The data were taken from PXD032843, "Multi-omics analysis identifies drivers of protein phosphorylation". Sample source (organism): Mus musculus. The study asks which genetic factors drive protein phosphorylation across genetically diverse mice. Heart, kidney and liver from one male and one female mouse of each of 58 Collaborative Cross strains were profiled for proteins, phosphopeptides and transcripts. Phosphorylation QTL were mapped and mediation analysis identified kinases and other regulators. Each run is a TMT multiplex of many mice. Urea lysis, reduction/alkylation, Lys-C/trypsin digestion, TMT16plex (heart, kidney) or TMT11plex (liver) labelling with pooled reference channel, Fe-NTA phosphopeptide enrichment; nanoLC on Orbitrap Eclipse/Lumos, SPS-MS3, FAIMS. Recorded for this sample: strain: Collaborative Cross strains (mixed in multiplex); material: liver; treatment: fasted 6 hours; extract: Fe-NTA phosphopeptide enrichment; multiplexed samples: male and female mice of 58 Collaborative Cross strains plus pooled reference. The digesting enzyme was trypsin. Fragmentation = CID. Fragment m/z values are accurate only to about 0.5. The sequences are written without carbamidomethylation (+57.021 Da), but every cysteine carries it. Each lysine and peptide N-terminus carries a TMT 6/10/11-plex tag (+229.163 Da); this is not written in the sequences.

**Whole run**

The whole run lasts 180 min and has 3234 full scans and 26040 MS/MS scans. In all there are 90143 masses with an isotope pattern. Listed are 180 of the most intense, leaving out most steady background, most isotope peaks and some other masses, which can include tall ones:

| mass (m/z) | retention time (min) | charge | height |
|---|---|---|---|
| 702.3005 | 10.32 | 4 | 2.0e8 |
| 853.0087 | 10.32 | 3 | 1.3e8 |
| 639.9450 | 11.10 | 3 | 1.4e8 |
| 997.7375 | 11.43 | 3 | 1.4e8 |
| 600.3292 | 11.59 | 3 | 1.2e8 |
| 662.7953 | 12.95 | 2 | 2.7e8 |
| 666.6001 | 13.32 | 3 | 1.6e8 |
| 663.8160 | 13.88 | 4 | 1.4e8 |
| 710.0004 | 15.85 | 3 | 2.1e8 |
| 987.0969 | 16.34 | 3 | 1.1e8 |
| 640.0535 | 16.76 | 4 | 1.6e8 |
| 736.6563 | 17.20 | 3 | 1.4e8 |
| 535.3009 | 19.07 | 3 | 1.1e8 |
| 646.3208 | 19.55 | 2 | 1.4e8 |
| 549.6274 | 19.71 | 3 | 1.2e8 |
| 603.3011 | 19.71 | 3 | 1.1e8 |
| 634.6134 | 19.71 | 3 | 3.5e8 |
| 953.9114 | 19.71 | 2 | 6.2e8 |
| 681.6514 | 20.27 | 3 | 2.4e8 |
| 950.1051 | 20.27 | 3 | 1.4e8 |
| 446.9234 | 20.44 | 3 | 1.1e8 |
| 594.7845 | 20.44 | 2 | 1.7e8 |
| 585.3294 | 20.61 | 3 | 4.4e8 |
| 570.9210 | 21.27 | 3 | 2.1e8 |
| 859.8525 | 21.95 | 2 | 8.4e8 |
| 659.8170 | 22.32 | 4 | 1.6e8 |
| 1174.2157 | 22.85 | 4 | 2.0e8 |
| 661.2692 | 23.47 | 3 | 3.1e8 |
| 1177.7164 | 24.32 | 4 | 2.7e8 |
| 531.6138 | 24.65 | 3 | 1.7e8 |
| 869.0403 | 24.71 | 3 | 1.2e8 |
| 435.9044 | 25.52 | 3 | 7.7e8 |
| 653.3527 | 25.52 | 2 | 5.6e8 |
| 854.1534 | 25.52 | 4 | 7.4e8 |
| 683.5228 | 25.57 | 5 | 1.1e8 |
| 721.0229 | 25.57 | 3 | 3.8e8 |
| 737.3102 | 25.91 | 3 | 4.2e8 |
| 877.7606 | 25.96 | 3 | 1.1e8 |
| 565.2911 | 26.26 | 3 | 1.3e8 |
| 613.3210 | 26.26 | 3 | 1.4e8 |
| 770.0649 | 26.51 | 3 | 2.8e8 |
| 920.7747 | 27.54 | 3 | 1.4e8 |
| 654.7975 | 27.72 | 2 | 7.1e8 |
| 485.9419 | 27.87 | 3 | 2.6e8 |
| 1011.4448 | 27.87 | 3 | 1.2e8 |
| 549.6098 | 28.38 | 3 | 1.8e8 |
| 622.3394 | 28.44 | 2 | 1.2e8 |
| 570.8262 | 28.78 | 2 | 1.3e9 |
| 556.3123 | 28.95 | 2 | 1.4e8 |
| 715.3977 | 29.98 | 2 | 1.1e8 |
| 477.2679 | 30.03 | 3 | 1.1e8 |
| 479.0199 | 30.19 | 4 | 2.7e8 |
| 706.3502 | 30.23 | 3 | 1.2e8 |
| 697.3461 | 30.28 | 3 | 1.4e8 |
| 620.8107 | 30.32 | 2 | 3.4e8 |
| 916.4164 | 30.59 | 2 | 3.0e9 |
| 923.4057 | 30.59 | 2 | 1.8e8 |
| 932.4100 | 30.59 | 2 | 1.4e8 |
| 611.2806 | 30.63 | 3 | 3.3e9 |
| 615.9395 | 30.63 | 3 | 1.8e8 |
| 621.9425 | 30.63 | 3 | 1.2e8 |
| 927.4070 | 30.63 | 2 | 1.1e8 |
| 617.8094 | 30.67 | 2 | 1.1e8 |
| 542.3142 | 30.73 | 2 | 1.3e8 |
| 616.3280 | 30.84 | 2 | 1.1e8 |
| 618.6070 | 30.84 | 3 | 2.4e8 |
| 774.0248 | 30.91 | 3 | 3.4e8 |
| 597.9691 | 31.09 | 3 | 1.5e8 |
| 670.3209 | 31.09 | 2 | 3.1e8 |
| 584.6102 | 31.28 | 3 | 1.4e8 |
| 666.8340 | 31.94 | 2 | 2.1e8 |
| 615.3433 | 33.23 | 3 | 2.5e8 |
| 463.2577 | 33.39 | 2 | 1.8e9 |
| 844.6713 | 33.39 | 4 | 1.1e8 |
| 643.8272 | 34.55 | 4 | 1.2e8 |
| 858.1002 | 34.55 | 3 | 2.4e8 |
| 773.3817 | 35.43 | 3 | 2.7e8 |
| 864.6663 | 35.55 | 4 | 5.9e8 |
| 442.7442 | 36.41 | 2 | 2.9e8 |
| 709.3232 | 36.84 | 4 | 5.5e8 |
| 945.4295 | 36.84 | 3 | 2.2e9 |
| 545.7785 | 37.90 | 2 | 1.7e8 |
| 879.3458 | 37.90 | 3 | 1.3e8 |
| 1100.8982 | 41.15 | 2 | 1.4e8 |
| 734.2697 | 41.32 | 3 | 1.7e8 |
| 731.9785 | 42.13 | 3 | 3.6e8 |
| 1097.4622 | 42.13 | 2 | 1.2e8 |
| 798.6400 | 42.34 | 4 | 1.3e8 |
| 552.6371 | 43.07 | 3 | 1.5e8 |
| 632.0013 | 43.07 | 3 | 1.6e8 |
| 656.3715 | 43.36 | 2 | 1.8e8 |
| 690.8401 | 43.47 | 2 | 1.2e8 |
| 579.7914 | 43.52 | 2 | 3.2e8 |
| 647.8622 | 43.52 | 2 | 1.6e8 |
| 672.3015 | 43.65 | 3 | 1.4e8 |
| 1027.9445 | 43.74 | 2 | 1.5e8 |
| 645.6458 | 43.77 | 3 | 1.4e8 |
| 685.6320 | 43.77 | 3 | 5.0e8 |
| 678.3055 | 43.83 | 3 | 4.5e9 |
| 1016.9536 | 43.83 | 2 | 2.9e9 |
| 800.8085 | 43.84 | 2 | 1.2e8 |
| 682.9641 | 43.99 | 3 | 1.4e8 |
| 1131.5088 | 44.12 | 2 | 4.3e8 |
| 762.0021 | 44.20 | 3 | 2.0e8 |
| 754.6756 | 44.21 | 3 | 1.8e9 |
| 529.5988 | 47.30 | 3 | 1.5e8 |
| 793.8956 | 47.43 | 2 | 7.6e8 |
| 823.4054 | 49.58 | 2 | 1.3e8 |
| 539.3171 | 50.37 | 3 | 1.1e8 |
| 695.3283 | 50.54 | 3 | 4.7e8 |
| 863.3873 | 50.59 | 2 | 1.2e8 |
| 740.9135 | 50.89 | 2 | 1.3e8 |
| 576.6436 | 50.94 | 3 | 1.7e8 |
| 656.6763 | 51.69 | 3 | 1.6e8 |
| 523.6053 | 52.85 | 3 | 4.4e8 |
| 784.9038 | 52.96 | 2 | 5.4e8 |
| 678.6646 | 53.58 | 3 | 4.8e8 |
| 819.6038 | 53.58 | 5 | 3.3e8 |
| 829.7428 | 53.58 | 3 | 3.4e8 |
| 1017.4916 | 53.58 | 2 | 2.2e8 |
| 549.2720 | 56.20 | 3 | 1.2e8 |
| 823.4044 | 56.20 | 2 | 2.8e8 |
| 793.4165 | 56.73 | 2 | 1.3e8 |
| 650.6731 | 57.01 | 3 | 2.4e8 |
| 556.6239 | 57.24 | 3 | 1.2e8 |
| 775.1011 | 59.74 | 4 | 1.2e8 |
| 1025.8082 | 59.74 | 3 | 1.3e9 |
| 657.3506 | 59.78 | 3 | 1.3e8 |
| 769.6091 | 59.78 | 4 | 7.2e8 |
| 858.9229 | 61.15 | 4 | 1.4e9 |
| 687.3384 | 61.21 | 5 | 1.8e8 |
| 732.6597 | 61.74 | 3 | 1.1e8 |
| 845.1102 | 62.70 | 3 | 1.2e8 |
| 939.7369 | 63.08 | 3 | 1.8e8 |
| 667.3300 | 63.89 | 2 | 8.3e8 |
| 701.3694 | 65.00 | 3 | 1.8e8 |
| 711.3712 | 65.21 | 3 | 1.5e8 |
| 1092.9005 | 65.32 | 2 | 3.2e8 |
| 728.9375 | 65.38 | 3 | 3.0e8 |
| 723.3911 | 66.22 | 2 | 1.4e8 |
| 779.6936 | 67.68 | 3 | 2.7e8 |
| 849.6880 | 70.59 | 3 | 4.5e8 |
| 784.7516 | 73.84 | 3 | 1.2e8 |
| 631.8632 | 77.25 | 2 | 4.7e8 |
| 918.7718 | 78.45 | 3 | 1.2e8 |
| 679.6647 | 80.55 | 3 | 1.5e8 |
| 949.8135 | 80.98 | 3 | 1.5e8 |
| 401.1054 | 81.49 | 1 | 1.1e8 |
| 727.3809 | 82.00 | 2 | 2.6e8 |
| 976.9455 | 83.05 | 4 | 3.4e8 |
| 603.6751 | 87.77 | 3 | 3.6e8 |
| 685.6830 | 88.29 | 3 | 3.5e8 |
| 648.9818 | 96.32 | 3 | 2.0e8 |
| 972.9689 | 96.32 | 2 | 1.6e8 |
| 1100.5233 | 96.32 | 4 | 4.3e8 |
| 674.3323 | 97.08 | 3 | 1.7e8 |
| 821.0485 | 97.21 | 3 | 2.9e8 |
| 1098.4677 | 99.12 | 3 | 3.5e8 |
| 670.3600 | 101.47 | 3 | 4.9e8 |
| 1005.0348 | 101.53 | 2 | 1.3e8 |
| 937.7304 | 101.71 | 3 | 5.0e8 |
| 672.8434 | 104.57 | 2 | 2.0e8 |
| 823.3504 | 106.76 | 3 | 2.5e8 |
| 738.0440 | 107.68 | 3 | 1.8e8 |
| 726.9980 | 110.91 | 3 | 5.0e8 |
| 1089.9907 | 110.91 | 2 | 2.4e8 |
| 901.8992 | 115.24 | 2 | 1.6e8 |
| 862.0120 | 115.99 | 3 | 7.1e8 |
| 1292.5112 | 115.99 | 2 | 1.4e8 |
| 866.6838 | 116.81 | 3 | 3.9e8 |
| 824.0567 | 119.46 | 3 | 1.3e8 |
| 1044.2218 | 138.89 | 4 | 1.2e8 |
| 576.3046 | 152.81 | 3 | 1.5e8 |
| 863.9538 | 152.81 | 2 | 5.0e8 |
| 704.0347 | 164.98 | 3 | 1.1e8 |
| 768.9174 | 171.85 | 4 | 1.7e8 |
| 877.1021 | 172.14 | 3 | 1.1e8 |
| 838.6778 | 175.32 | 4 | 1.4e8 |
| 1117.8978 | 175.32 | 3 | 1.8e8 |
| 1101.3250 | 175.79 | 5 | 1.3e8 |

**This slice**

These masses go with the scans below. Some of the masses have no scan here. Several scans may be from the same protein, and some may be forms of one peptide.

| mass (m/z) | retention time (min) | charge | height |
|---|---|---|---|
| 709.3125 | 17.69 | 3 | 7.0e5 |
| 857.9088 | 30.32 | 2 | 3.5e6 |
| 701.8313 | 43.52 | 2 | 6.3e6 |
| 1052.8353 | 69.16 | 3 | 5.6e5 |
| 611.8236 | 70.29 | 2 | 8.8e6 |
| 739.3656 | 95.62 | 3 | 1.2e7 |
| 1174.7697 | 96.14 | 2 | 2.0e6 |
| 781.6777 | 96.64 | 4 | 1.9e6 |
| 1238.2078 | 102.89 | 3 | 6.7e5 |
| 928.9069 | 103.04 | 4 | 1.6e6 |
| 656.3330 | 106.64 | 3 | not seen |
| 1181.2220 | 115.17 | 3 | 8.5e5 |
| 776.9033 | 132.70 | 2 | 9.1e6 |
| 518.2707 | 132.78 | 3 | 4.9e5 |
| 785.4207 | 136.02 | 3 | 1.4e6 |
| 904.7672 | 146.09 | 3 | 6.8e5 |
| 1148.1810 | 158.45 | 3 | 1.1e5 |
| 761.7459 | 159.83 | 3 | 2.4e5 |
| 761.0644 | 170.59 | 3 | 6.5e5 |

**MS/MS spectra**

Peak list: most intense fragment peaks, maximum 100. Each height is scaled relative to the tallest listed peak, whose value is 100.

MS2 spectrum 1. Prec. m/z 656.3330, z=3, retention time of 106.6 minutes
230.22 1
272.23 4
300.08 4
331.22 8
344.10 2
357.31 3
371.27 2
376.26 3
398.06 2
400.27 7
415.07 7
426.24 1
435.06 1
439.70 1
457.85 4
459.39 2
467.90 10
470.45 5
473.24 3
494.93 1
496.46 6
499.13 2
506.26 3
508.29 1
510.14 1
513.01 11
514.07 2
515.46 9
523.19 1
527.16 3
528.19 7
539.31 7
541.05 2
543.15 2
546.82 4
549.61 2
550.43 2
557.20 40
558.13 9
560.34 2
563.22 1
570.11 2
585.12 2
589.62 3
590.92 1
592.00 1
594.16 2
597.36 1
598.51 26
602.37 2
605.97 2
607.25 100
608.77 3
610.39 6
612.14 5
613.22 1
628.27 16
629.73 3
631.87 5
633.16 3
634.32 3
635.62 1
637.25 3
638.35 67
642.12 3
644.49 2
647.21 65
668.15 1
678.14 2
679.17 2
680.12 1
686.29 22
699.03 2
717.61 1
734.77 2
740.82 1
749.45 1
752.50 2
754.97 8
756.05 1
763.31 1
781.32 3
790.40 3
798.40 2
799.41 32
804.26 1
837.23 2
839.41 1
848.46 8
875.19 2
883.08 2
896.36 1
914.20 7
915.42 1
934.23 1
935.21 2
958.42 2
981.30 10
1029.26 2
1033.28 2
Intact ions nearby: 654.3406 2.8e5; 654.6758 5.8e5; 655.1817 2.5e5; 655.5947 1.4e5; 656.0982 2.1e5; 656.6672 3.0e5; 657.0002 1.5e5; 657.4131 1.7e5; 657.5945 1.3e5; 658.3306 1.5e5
Identified fragments: y2 = 272.23; y8++ = 467.90; y9++ = 496.46; y10++ = 546.82; b8-H2O++ = 557.20; y11++ = 628.27; y12++ or b11-H3PO4++ = 686.29
Hits:
* SLS(ph)DYTGPPQLQVPR	50%
* SLSDYT(ph)GPPQLQVPR	15%
* S(ph)LSDYTGPPQLQVPR	15%
* something unlisted	20%

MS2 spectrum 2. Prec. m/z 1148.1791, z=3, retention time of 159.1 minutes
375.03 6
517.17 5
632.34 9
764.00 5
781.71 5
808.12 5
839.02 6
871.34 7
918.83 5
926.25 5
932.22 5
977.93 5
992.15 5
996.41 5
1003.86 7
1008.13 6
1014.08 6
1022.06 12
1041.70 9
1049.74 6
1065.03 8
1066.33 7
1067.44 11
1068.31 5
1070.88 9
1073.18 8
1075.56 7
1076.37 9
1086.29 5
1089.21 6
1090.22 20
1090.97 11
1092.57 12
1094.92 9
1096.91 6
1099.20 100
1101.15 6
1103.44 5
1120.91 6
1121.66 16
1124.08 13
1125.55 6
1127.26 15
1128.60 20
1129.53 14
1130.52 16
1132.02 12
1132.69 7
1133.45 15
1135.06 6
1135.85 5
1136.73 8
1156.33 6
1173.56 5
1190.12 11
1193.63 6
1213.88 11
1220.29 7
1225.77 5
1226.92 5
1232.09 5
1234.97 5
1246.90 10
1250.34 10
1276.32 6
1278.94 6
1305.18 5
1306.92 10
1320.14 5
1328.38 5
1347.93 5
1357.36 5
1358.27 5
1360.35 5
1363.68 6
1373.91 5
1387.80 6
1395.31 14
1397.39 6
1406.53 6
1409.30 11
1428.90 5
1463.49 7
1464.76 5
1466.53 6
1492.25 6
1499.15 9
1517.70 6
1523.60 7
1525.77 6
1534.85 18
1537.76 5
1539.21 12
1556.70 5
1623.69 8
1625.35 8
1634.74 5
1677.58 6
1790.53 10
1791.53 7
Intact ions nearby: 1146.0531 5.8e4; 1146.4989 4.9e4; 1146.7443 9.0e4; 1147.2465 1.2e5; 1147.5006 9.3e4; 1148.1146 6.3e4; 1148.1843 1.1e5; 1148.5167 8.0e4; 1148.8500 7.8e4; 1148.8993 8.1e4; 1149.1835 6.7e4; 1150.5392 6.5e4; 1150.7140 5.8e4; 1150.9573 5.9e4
Identified fragments: y5 = 517.17; y6 = 632.34; y24++ = 1225.77; b22++ = 1306.92; y14 = 1466.53; b26++ = 1499.15; b11-H2O = 1517.70; y15 = 1523.60; b27++ = 1534.85; b13 = 1677.58
Hits:
* NDSM(ox)Y(ph)GISNLDAAIEGASDDM(ox)TVVDAASLR	50%
* NDS(ph)M(ox)YGISNLDAAIEGASDDM(ox)TVVDAASLR	25%
* NDSM(ox)YGIS(ph)NLDAAIEGASDDM(ox)TVVDAASLR	15%

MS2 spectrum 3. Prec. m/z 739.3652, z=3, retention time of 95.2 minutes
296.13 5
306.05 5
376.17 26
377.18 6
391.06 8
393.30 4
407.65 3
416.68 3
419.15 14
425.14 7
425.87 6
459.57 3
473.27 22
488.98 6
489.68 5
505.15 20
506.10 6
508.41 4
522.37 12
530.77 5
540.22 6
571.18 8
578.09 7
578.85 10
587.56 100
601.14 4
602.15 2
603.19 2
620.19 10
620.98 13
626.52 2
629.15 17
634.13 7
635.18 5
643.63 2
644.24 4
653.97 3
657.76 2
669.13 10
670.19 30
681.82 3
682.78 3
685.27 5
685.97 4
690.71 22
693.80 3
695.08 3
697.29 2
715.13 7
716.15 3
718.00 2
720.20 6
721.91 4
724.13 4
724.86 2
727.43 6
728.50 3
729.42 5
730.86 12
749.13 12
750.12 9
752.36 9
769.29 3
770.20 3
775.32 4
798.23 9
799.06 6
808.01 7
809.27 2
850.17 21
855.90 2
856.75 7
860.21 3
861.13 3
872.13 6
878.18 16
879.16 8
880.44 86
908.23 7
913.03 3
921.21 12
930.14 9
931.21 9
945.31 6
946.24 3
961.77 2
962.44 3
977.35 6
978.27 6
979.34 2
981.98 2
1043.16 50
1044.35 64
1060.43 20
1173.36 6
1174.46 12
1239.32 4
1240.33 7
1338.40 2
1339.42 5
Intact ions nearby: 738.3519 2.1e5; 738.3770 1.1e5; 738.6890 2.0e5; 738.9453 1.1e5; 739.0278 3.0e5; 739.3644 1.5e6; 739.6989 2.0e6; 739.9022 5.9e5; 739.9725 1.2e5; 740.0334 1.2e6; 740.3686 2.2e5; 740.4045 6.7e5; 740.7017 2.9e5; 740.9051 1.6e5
Identified fragments: y1 = 376.17; y1 iso1 = 377.18; b7-H3PO4++ = 473.27; y2 = 505.15; y2 iso1 = 506.10; b7++ = 522.37; y8++ = 587.56; b9++ = 620.19; b10-H3PO4++ = 620.98; a3 = 629.15; y3 = 634.13; y9++ = 643.63; b10++ = 670.19; y4 = 749.13; y5-H2O = 860.21; y5 = 878.18; y5 iso1 = 879.16; b14++ = 921.21; b6 = 930.14; b7-H3PO4 = 945.31; b7-H3PO4 iso1 = 946.24; y6 = 977.35; b7 = 1043.16; y8 = 1173.36; b9 = 1239.32; b10 = 1338.40
Hits:
* YPS(ph)GSEIPVVEDEEK	60%
* YPSGS(ph)EIPVVEDEEK	35%

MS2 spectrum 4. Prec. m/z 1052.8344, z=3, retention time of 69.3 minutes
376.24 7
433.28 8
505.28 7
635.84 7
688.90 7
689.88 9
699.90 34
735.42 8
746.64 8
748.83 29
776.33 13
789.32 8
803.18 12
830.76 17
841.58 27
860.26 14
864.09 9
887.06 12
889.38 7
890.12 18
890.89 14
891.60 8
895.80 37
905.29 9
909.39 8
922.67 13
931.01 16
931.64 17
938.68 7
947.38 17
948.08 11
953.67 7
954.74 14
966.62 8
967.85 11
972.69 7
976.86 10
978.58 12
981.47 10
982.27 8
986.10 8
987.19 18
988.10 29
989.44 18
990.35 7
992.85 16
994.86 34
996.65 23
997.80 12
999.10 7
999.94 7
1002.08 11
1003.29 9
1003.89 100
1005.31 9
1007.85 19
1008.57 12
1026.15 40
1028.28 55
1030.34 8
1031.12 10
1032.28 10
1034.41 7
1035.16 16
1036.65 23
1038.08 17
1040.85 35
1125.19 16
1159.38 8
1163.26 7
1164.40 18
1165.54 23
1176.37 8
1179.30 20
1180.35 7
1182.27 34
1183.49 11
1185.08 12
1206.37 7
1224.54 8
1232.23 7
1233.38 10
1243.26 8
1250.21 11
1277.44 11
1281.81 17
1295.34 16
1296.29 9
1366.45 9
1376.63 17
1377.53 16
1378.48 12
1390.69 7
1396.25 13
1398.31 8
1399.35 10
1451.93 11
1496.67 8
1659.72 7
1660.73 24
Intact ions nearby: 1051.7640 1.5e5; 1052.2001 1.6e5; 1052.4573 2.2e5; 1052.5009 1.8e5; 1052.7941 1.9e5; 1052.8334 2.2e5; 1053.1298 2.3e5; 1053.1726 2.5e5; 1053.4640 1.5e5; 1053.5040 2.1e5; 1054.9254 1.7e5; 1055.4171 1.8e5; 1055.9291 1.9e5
Identified fragments: y1 = 376.24; y2 = 505.28; y11++ = 688.90; b11-H3PO4++ = 699.90; b11++ or b12-H3PO4++ = 748.83; y5 = 776.33; y14++ = 830.76; b14-H3PO4++ = 841.58; b15-H3PO4++ or b14++ = 890.12; b16-H3PO4++ = 947.38; b16++ = 996.65; b17-H2O++ = 1031.12; b18-H3PO4++ = 1034.41; b19-H2O++ = 1125.19; y20++ or b21-H3PO4++ = 1185.08; b23-H3PO4++ = 1277.44; b22-H2O++ = 1281.81; y11 = 1376.63; y11 iso1 = 1377.53; b24++ = 1390.69; b11 = 1496.67; y14 = 1659.72
Hits:
* DQANEGRES(ph)AEPGEPDSSTLSLAEK with an M+1 precursor	99%

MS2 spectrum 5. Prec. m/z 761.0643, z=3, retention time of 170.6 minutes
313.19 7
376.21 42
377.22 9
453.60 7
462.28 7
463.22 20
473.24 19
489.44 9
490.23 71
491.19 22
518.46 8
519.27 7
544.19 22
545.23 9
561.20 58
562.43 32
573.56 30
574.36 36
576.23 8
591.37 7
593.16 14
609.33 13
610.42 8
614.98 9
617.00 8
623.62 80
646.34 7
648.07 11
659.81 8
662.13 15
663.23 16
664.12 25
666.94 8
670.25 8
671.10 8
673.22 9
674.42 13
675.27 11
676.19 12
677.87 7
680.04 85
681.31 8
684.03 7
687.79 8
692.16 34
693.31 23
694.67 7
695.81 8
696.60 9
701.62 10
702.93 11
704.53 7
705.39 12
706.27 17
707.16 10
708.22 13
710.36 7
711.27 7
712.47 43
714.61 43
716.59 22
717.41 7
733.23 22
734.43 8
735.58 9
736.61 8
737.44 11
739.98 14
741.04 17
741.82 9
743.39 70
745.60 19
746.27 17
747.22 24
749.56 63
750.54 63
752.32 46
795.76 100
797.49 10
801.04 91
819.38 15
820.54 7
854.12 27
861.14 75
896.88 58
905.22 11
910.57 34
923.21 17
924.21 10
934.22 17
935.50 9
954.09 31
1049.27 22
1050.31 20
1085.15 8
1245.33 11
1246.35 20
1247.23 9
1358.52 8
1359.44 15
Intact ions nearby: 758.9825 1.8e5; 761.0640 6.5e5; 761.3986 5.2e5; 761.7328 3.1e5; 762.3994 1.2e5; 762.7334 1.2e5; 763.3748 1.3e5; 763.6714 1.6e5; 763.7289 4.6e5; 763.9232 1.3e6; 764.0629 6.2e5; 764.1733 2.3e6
Identified fragments: y1 = 376.21; y1 iso1 = 377.22; y6++ = 462.28; y2-NH3 = 473.24; y2 = 490.23; y2 iso1 = 491.19; y3-NH3 = 544.19; y3-NH3 iso1 = 545.23; y3 = 561.20; b8++ = 573.56; b3 = 593.16; y9++ = 617.00; b9++ = 623.62; y10++ = 674.42; b10++ = 680.04; y4 = 692.16; b4 = 706.27; b4 iso1 = 707.16; b12-H3PO4++ or y5-NH3 = 746.27; b12++ = 795.76; b5 = 819.38; b5 iso1 = 820.54; b13++ = 861.14; b14++ = 896.88; y6 = 923.21; y6 iso1 = 924.21; b7 = 1049.27; b10 = 1358.52
Hits:
* S(ph)PVLLDDPVLCAMANK	99%

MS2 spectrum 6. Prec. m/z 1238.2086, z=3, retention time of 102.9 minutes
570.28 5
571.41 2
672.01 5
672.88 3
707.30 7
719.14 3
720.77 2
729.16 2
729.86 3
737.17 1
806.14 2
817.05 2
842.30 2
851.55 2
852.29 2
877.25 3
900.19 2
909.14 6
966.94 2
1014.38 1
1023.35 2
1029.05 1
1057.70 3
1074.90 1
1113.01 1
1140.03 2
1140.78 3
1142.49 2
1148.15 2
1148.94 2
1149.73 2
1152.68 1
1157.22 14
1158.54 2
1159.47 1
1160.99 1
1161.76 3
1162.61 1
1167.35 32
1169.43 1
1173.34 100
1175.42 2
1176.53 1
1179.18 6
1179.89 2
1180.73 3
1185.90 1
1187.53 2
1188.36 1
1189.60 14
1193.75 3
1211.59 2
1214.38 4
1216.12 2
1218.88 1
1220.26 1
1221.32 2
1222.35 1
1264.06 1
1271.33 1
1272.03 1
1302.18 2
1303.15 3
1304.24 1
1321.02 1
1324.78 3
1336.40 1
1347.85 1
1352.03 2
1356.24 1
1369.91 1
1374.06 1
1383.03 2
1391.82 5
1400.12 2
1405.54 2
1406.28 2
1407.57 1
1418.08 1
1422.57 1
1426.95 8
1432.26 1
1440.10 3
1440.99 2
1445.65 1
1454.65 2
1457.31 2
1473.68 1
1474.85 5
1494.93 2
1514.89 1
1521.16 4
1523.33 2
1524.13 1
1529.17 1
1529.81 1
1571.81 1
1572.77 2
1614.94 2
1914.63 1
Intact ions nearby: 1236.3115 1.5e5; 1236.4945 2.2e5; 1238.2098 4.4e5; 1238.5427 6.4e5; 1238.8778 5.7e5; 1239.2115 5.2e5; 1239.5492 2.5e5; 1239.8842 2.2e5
Identified fragments: y5 = 570.28; y5 iso1 = 571.41; y12++ = 672.01; y6 = 707.30; b5-H3PO4 = 719.14; y15++ = 851.55; y8 = 877.25; y16++ = 909.14; y19-H3PO4++ = 1057.70; y21-H3PO4++ = 1157.22; b19-H3PO4++ = 1180.73; b8 = 1187.53; b8 iso1 = 1188.36; y22-H3PO4++ = 1214.38; y12-H2O = 1324.78; b25-H3PO4++ = 1523.33
Hits:
* GTFS(ph)DQELDAQS(ph)LDDEDDSLQHAVHPALNR	65%
* GT(ph)FSDQELDAQS(ph)LDDEDDSLQHAVHPALNR	30%

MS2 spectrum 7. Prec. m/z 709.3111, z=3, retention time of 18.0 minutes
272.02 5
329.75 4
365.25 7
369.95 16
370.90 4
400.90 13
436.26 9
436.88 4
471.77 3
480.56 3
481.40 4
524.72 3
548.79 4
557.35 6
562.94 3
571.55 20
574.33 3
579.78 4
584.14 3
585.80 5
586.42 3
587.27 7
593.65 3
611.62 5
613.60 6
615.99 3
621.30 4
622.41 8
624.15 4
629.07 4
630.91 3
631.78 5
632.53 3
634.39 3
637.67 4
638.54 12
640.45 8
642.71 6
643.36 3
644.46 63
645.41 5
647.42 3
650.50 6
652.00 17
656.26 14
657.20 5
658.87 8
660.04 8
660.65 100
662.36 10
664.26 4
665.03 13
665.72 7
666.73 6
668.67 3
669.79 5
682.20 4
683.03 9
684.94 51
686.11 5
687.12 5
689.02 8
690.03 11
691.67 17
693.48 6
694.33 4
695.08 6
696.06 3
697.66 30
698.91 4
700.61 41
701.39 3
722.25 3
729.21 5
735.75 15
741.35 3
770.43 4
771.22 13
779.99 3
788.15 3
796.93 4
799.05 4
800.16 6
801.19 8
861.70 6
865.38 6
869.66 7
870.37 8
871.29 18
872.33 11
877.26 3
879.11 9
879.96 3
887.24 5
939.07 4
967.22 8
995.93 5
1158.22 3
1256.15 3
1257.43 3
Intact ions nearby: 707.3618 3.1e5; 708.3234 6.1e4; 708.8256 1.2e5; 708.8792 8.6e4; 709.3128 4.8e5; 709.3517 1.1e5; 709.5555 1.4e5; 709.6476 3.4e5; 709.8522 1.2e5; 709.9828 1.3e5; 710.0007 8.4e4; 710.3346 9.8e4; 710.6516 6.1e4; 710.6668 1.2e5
Identified fragments: y3 = 369.95; y3 iso1 = 370.90; b9++ = 436.26; b5 = 587.27; b15++ = 735.75; b16++ = 771.22; b9 = 871.29; b9 iso1 = 872.33; b18++ = 879.11
Hits:
* GASAAAAAAPDNSNAASEPS(ph)S	75%
* GASAAAAAAPDNSNAAS(ph)EPSS	10%
* something unlisted	15%

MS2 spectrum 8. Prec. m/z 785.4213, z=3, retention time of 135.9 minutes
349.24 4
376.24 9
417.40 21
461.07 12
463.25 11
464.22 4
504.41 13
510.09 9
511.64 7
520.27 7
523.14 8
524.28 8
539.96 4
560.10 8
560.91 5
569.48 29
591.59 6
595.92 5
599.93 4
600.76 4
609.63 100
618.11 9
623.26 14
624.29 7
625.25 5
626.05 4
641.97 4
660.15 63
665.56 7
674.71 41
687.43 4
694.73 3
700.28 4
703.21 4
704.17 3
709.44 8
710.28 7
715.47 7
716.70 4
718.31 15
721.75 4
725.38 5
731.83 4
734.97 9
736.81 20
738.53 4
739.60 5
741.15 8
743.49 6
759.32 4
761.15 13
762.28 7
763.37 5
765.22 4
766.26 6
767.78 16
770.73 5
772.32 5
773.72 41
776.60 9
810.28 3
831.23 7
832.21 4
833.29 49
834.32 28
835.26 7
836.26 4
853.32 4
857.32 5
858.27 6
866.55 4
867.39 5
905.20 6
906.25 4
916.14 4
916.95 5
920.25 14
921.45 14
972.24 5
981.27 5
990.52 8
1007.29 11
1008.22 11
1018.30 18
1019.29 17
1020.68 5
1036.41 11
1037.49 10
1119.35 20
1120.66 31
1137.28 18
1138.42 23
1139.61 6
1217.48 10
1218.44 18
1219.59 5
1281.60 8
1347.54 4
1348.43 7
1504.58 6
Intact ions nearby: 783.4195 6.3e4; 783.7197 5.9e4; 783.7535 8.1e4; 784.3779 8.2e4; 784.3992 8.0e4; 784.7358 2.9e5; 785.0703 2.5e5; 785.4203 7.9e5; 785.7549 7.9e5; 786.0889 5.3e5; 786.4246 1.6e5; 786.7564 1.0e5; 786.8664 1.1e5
Identified fragments: y1 = 376.24; y5++ = 417.40; y2 = 463.25; y2 iso1 = 464.22; y7++ = 504.41; b9-H3PO4++ = 520.27; b9++ = 569.48; y9++ = 609.63; b10++ = 618.11; y3 = 623.26; y3 iso1 = 624.29; y10++ = 660.15; b11++ = 674.71; y4-H2O or b12++ = 718.31; b14-H3PO4++ or b13++ = 761.15; y5 = 833.29; y5 iso1 = 834.32; y6 = 920.25; y7 = 1007.29; b8-H2O = 1018.30; b8 = 1036.41; y8 = 1120.66; b9 = 1137.28; y9 = 1217.48; b11 = 1347.54
Hits:
* GLAS(ph)PTSITPISSPLCSK	95%

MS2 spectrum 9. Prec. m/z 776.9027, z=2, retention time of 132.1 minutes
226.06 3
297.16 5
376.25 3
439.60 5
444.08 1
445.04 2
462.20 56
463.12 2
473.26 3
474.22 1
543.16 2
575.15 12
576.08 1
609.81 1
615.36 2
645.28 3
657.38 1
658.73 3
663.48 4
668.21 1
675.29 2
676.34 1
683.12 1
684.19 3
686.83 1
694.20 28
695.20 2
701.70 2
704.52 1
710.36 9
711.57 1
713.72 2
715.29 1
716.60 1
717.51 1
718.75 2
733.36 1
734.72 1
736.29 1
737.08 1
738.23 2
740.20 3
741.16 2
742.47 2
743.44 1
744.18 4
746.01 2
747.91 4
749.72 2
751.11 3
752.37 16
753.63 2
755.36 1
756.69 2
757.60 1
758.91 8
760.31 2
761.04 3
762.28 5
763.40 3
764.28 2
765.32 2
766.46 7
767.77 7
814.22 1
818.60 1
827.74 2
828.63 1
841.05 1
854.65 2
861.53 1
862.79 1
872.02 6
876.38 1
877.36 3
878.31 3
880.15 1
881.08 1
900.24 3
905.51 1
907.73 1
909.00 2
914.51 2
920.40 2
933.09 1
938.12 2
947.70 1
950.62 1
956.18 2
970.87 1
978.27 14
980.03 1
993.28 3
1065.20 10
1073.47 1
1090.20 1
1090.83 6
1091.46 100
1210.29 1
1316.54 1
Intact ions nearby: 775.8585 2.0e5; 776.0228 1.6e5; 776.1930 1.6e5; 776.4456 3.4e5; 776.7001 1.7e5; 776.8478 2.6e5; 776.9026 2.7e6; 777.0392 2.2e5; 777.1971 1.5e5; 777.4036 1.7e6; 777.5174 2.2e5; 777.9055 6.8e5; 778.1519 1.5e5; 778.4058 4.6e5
Identified fragments: y4 = 462.20; y4 iso1 = 463.12; a3 = 473.26; y5 = 575.15; y5 iso1 = 576.08; b5-H3PO4 = 684.19; p-H2O++ = 767.77; y8-H2O = 920.40; b7 = 978.27; b8 = 1091.46
Hits:
* LASNS(ph)PVLPQAF	90%
* LAS(ph)NSPVLPQAF	10%

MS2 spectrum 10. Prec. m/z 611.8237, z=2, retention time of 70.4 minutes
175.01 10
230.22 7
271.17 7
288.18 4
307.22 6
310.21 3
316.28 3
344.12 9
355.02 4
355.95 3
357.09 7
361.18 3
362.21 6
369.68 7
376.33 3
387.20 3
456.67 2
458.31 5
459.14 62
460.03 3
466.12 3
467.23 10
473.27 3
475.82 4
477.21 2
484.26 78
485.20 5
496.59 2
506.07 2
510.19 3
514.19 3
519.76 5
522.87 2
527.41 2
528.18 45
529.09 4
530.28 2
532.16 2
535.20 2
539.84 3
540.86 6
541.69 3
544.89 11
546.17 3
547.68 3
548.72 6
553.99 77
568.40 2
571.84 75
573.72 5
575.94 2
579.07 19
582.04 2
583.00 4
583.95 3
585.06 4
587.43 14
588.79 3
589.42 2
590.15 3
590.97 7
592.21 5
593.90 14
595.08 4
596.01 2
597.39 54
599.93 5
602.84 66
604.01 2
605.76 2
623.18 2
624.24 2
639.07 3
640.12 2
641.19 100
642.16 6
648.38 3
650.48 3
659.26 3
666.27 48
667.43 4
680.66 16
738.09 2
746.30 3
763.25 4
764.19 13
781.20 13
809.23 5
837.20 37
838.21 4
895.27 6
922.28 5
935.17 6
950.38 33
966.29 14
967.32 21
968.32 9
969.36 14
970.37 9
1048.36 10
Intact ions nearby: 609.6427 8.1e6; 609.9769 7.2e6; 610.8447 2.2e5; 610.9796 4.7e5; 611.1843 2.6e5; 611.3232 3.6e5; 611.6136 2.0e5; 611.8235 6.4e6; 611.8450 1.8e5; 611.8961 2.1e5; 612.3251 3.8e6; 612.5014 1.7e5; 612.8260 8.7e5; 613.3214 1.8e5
Identified fragments: y1 = 175.01; y2 = 288.18; b1 = 344.12; y3 = 387.20; b2 = 459.14; b2 iso1 = 460.03; y4-NH3 = 467.23; y4 = 484.26; y4 iso1 = 485.20; b3-H3PO4 = 528.18; b3-H3PO4 iso1 = 529.09; y5 = 597.39; p-H2O++ = 602.84; b4-H3PO4 = 641.19; b4-H3PO4 iso1 = 642.16; y6-H3PO4 = 666.27; y6-H3PO4 iso1 = 667.43; y6-H2O = 746.30; y6 = 764.19; b7-H3PO4 = 950.38; b7 = 1048.36
Hits:
* NDS(ph)IPVLR	99%

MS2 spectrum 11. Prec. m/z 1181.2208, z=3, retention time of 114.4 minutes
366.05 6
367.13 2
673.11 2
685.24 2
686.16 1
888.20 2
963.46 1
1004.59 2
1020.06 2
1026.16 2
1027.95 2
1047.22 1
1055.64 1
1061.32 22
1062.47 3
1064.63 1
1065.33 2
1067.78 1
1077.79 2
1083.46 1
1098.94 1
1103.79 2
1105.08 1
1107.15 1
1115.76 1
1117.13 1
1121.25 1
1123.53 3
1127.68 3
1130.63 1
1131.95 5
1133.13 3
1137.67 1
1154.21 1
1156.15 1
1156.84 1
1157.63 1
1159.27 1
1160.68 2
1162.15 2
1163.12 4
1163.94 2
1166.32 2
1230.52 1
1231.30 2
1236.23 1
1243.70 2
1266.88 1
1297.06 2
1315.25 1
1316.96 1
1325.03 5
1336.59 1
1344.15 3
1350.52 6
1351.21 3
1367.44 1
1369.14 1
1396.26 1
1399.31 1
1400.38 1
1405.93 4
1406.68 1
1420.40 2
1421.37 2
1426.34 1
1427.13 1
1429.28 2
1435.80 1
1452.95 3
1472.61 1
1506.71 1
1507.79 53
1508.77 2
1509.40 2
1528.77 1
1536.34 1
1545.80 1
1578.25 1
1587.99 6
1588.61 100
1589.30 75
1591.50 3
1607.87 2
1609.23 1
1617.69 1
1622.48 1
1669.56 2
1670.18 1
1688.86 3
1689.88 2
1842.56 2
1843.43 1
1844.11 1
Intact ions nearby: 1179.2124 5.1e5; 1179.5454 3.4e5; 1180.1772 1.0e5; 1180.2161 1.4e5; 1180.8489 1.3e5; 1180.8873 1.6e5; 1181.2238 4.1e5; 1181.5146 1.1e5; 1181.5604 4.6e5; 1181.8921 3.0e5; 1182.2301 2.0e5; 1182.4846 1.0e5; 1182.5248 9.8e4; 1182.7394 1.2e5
Identified fragments: none
Hits: none found

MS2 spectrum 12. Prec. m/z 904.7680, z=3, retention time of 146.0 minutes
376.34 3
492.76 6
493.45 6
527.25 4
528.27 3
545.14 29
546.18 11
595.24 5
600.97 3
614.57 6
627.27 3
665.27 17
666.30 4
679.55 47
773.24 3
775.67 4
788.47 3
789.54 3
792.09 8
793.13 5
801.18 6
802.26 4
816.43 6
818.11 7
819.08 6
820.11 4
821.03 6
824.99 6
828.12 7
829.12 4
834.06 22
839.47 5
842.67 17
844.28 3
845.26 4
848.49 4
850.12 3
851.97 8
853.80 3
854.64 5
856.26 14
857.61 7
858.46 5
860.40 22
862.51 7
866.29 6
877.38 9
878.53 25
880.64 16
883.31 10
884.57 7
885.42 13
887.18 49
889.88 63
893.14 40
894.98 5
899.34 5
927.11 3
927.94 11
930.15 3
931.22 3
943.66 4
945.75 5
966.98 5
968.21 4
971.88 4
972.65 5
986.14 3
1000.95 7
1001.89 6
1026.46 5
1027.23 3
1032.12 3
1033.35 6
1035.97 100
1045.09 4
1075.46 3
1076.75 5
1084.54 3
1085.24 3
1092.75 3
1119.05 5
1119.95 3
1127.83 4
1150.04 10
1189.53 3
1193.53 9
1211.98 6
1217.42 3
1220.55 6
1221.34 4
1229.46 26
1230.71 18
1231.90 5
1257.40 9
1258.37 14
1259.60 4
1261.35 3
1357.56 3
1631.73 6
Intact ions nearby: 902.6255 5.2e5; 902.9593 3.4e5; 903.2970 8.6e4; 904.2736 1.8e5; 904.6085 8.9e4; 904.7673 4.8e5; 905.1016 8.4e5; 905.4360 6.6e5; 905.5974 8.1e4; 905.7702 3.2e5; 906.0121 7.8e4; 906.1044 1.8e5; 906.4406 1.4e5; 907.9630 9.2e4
Identified fragments: y4 = 545.14; y4 iso1 = 546.18; b4 = 665.27; b4 iso1 = 666.30; b9++ = 679.55; b12++ = 842.67; y14-NH3++ or y14-H2O++ = 856.26; b13-H2O++ = 889.88; b14++ = 927.94; b15++ = 1000.95; b16-H3PO4++ = 1035.97; y19-H3PO4++ = 1150.04; b19-H3PO4++ = 1220.55; y11-H3PO4 = 1257.40; y10 = 1258.37; b9 = 1357.56; y13 = 1631.73
Hits:
* SFSNYRPFEPQTLGFS(ph)PSWR	98%

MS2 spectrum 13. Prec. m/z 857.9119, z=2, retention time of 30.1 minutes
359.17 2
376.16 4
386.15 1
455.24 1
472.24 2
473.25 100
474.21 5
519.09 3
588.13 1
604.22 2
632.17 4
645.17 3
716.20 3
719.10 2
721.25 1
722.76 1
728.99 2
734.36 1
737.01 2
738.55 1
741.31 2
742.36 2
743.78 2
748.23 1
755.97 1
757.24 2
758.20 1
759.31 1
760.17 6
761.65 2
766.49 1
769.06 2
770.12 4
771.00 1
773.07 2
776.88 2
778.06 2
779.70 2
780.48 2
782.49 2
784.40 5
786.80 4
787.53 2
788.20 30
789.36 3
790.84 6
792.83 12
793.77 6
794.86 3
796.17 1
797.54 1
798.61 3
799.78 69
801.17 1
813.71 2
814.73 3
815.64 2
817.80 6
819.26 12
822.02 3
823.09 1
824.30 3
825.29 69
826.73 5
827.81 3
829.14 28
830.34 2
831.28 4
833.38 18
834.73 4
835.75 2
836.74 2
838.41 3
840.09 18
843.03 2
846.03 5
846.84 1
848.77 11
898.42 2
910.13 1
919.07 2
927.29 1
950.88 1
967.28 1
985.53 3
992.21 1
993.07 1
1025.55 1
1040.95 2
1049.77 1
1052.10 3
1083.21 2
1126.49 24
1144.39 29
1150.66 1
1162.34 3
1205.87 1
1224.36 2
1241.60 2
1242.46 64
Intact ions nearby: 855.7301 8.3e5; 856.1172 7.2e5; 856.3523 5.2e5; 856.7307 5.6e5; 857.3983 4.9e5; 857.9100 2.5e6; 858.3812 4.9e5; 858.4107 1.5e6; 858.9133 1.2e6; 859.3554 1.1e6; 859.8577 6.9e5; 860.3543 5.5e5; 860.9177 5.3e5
Identified fragments: y1 = 376.16; y2 = 473.25; y2 iso1 = 474.21; b2 = 519.09; b3 = 632.17; y4 = 645.17; b5-H3PO4 = 788.20; b5-H3PO4 iso1 = 789.36; y6 = 829.14; y6 iso1 = 830.34; p-H2O++ = 848.77; y7-H3PO4 = 898.42; y8-H3PO4 = 985.53; b9-H3PO4 = 1144.39; b10-H3PO4 = 1241.60; b9 = 1242.46
Hits:
* ECISS(ph)PSGDPK	80%
* ECIS(ph)SPSGDPK	15%

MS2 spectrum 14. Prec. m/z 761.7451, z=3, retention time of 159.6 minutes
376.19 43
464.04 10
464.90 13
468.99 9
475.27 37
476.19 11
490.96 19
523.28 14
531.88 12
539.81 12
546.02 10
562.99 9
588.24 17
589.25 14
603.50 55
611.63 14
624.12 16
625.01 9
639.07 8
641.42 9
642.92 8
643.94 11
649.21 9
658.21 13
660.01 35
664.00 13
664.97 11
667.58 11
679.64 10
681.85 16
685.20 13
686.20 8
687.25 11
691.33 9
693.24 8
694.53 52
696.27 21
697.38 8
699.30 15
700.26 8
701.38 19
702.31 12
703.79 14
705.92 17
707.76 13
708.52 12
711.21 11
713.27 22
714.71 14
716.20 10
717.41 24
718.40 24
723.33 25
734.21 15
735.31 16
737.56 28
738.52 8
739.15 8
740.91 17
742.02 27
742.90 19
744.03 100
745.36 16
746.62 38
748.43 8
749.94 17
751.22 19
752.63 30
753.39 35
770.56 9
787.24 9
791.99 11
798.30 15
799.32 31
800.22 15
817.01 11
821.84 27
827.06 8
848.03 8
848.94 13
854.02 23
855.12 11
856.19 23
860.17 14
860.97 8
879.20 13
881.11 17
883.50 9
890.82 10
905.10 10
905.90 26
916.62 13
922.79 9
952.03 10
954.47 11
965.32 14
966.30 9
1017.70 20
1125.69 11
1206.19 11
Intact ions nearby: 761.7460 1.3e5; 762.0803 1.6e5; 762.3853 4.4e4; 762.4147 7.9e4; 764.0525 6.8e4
Identified fragments: y1 = 376.19; y2 = 475.27; y2 iso1 = 476.19; y7++ = 539.81; b8++ = 603.50; b9++ = 660.01; b10-H3PO4++ = 694.53; y4 = 701.38; y5 = 798.30; b12-H3PO4++ = 799.32; b13++ = 905.10; b14++ = 954.47; y6 = 965.32; y6 iso1 = 966.30
Hits:
* GIHFQDYDIS(ph)PLLVK	99%

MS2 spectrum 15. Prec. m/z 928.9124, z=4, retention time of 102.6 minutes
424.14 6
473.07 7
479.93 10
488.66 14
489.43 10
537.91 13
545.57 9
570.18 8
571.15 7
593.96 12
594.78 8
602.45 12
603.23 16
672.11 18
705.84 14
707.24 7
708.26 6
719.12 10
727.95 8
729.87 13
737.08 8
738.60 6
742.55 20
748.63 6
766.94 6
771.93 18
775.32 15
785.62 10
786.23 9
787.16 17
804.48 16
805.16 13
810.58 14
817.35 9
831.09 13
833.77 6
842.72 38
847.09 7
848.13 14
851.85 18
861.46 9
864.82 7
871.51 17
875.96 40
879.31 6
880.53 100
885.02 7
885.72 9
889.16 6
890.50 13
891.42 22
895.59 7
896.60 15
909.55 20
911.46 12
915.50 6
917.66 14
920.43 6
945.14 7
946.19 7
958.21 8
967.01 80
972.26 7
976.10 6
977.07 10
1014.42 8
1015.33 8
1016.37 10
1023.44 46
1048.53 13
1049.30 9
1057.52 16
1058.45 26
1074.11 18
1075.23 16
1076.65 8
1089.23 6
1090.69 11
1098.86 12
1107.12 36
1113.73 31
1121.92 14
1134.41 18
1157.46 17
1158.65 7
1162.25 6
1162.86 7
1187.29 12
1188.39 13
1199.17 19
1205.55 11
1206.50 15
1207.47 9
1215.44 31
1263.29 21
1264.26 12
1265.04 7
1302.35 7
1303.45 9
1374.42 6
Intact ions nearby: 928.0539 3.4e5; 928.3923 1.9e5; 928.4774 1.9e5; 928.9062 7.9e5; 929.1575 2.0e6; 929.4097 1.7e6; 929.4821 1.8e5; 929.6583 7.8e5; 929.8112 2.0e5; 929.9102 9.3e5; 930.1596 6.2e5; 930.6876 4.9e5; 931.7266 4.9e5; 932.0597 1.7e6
Identified fragments: y5 = 570.18; y12++ = 672.11; y6 = 707.24; b5 = 817.35; y22+++ or y15-H2O++ = 842.72; y23+++ = 880.53; y18++ = 1023.44; y19-H3PO4++ or b7-NH3 = 1057.52; y21++ = 1206.50; b9 = 1302.35
Hits:
* GTFS(ph)DQELDAQS(ph)LDDEDDSLQHAVHPALNR	55%
* GT(ph)FSDQELDAQS(ph)LDDEDDSLQHAVHPALNR	25%
* GTFS(ph)DQELDAQSLDDEDDS(ph)LQHAVHPALNR	5%
* something unlisted	15%

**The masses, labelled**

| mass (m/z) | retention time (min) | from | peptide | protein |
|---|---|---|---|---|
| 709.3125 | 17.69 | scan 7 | GASAAAAAAPDNSNAASEPS(ph)S (site uncertain) | Sephs2 |
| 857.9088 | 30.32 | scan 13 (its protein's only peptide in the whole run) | ECISS(ph)PSGDPK (site uncertain) | Brf1 (rests on one peptide) |
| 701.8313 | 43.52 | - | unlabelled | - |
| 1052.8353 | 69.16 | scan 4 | DQANEGRES(ph)AEPGEPDSSTLSLAEK with an M+1 precursor | Svil |
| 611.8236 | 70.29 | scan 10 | NDS(ph)IPVLR | Mff |
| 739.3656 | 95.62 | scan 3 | YPS(ph)GSEIPVVEDEEK (site uncertain) | Svil |
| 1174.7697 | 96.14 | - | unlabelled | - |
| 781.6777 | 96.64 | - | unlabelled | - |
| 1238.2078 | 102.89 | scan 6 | GTFS(ph)DQELDAQS(ph)LDDEDDSLQHAVHPALNR (site uncertain) | Slain2 |
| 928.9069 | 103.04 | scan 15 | GTFS(ph)DQELDAQS(ph)LDDEDDSLQHAVHPALNR (site uncertain) | Slain2 |
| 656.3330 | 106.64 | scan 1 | SLS(ph)DYTGPPQLQVPR (site uncertain) | Svil |
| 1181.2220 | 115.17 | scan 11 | unlabelled | - |
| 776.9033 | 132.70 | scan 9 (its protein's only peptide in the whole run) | LASNS(ph)PVLPQAF (site uncertain) | Psmd9 (rests on one peptide) |
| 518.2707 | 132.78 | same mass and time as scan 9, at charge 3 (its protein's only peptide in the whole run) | LASNS(ph)PVLPQAF (site uncertain) | Psmd9 (rests on one peptide) |
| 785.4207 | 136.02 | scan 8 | GLAS(ph)PTSITPISSPLCSK | Svil |
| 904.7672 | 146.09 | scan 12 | SFSNYRPFEPQTLGFS(ph)PSWR | Sephs2 |
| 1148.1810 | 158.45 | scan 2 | NDSM(ox)Y(ph)GISNLDAAIEGASDDM(ox)TVVDAASLR (site uncertain) | a variant or close relative of Mff |
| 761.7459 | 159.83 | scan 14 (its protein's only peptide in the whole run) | GIHFQDYDIS(ph)PLLVK | Hpgd (rests on one peptide) |
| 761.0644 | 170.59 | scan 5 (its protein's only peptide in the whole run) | S(ph)PVLLDDPVLCAMANK | Akr1c14 (rests on one peptide) |

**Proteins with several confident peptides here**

- Scans 1, 3, 4 and 8: 4 peptides of Supervillin (Svil, Q8K4L3). These scans cover residues 508-522, 630-644, 753-777 and 1178-1195 of its 2170 residues.
- Scans 2 and 10: 2 peptides of Isoform 2 of Mitochondrial fission factor (Mff, Q6PCP5-2) or of its close relatives.
- Scans 7 and 12: 2 peptides of Selenide, water dikinase 2 (Sephs2, P97364). These scans cover residues 34-53 and 432-452 of its 452 residues.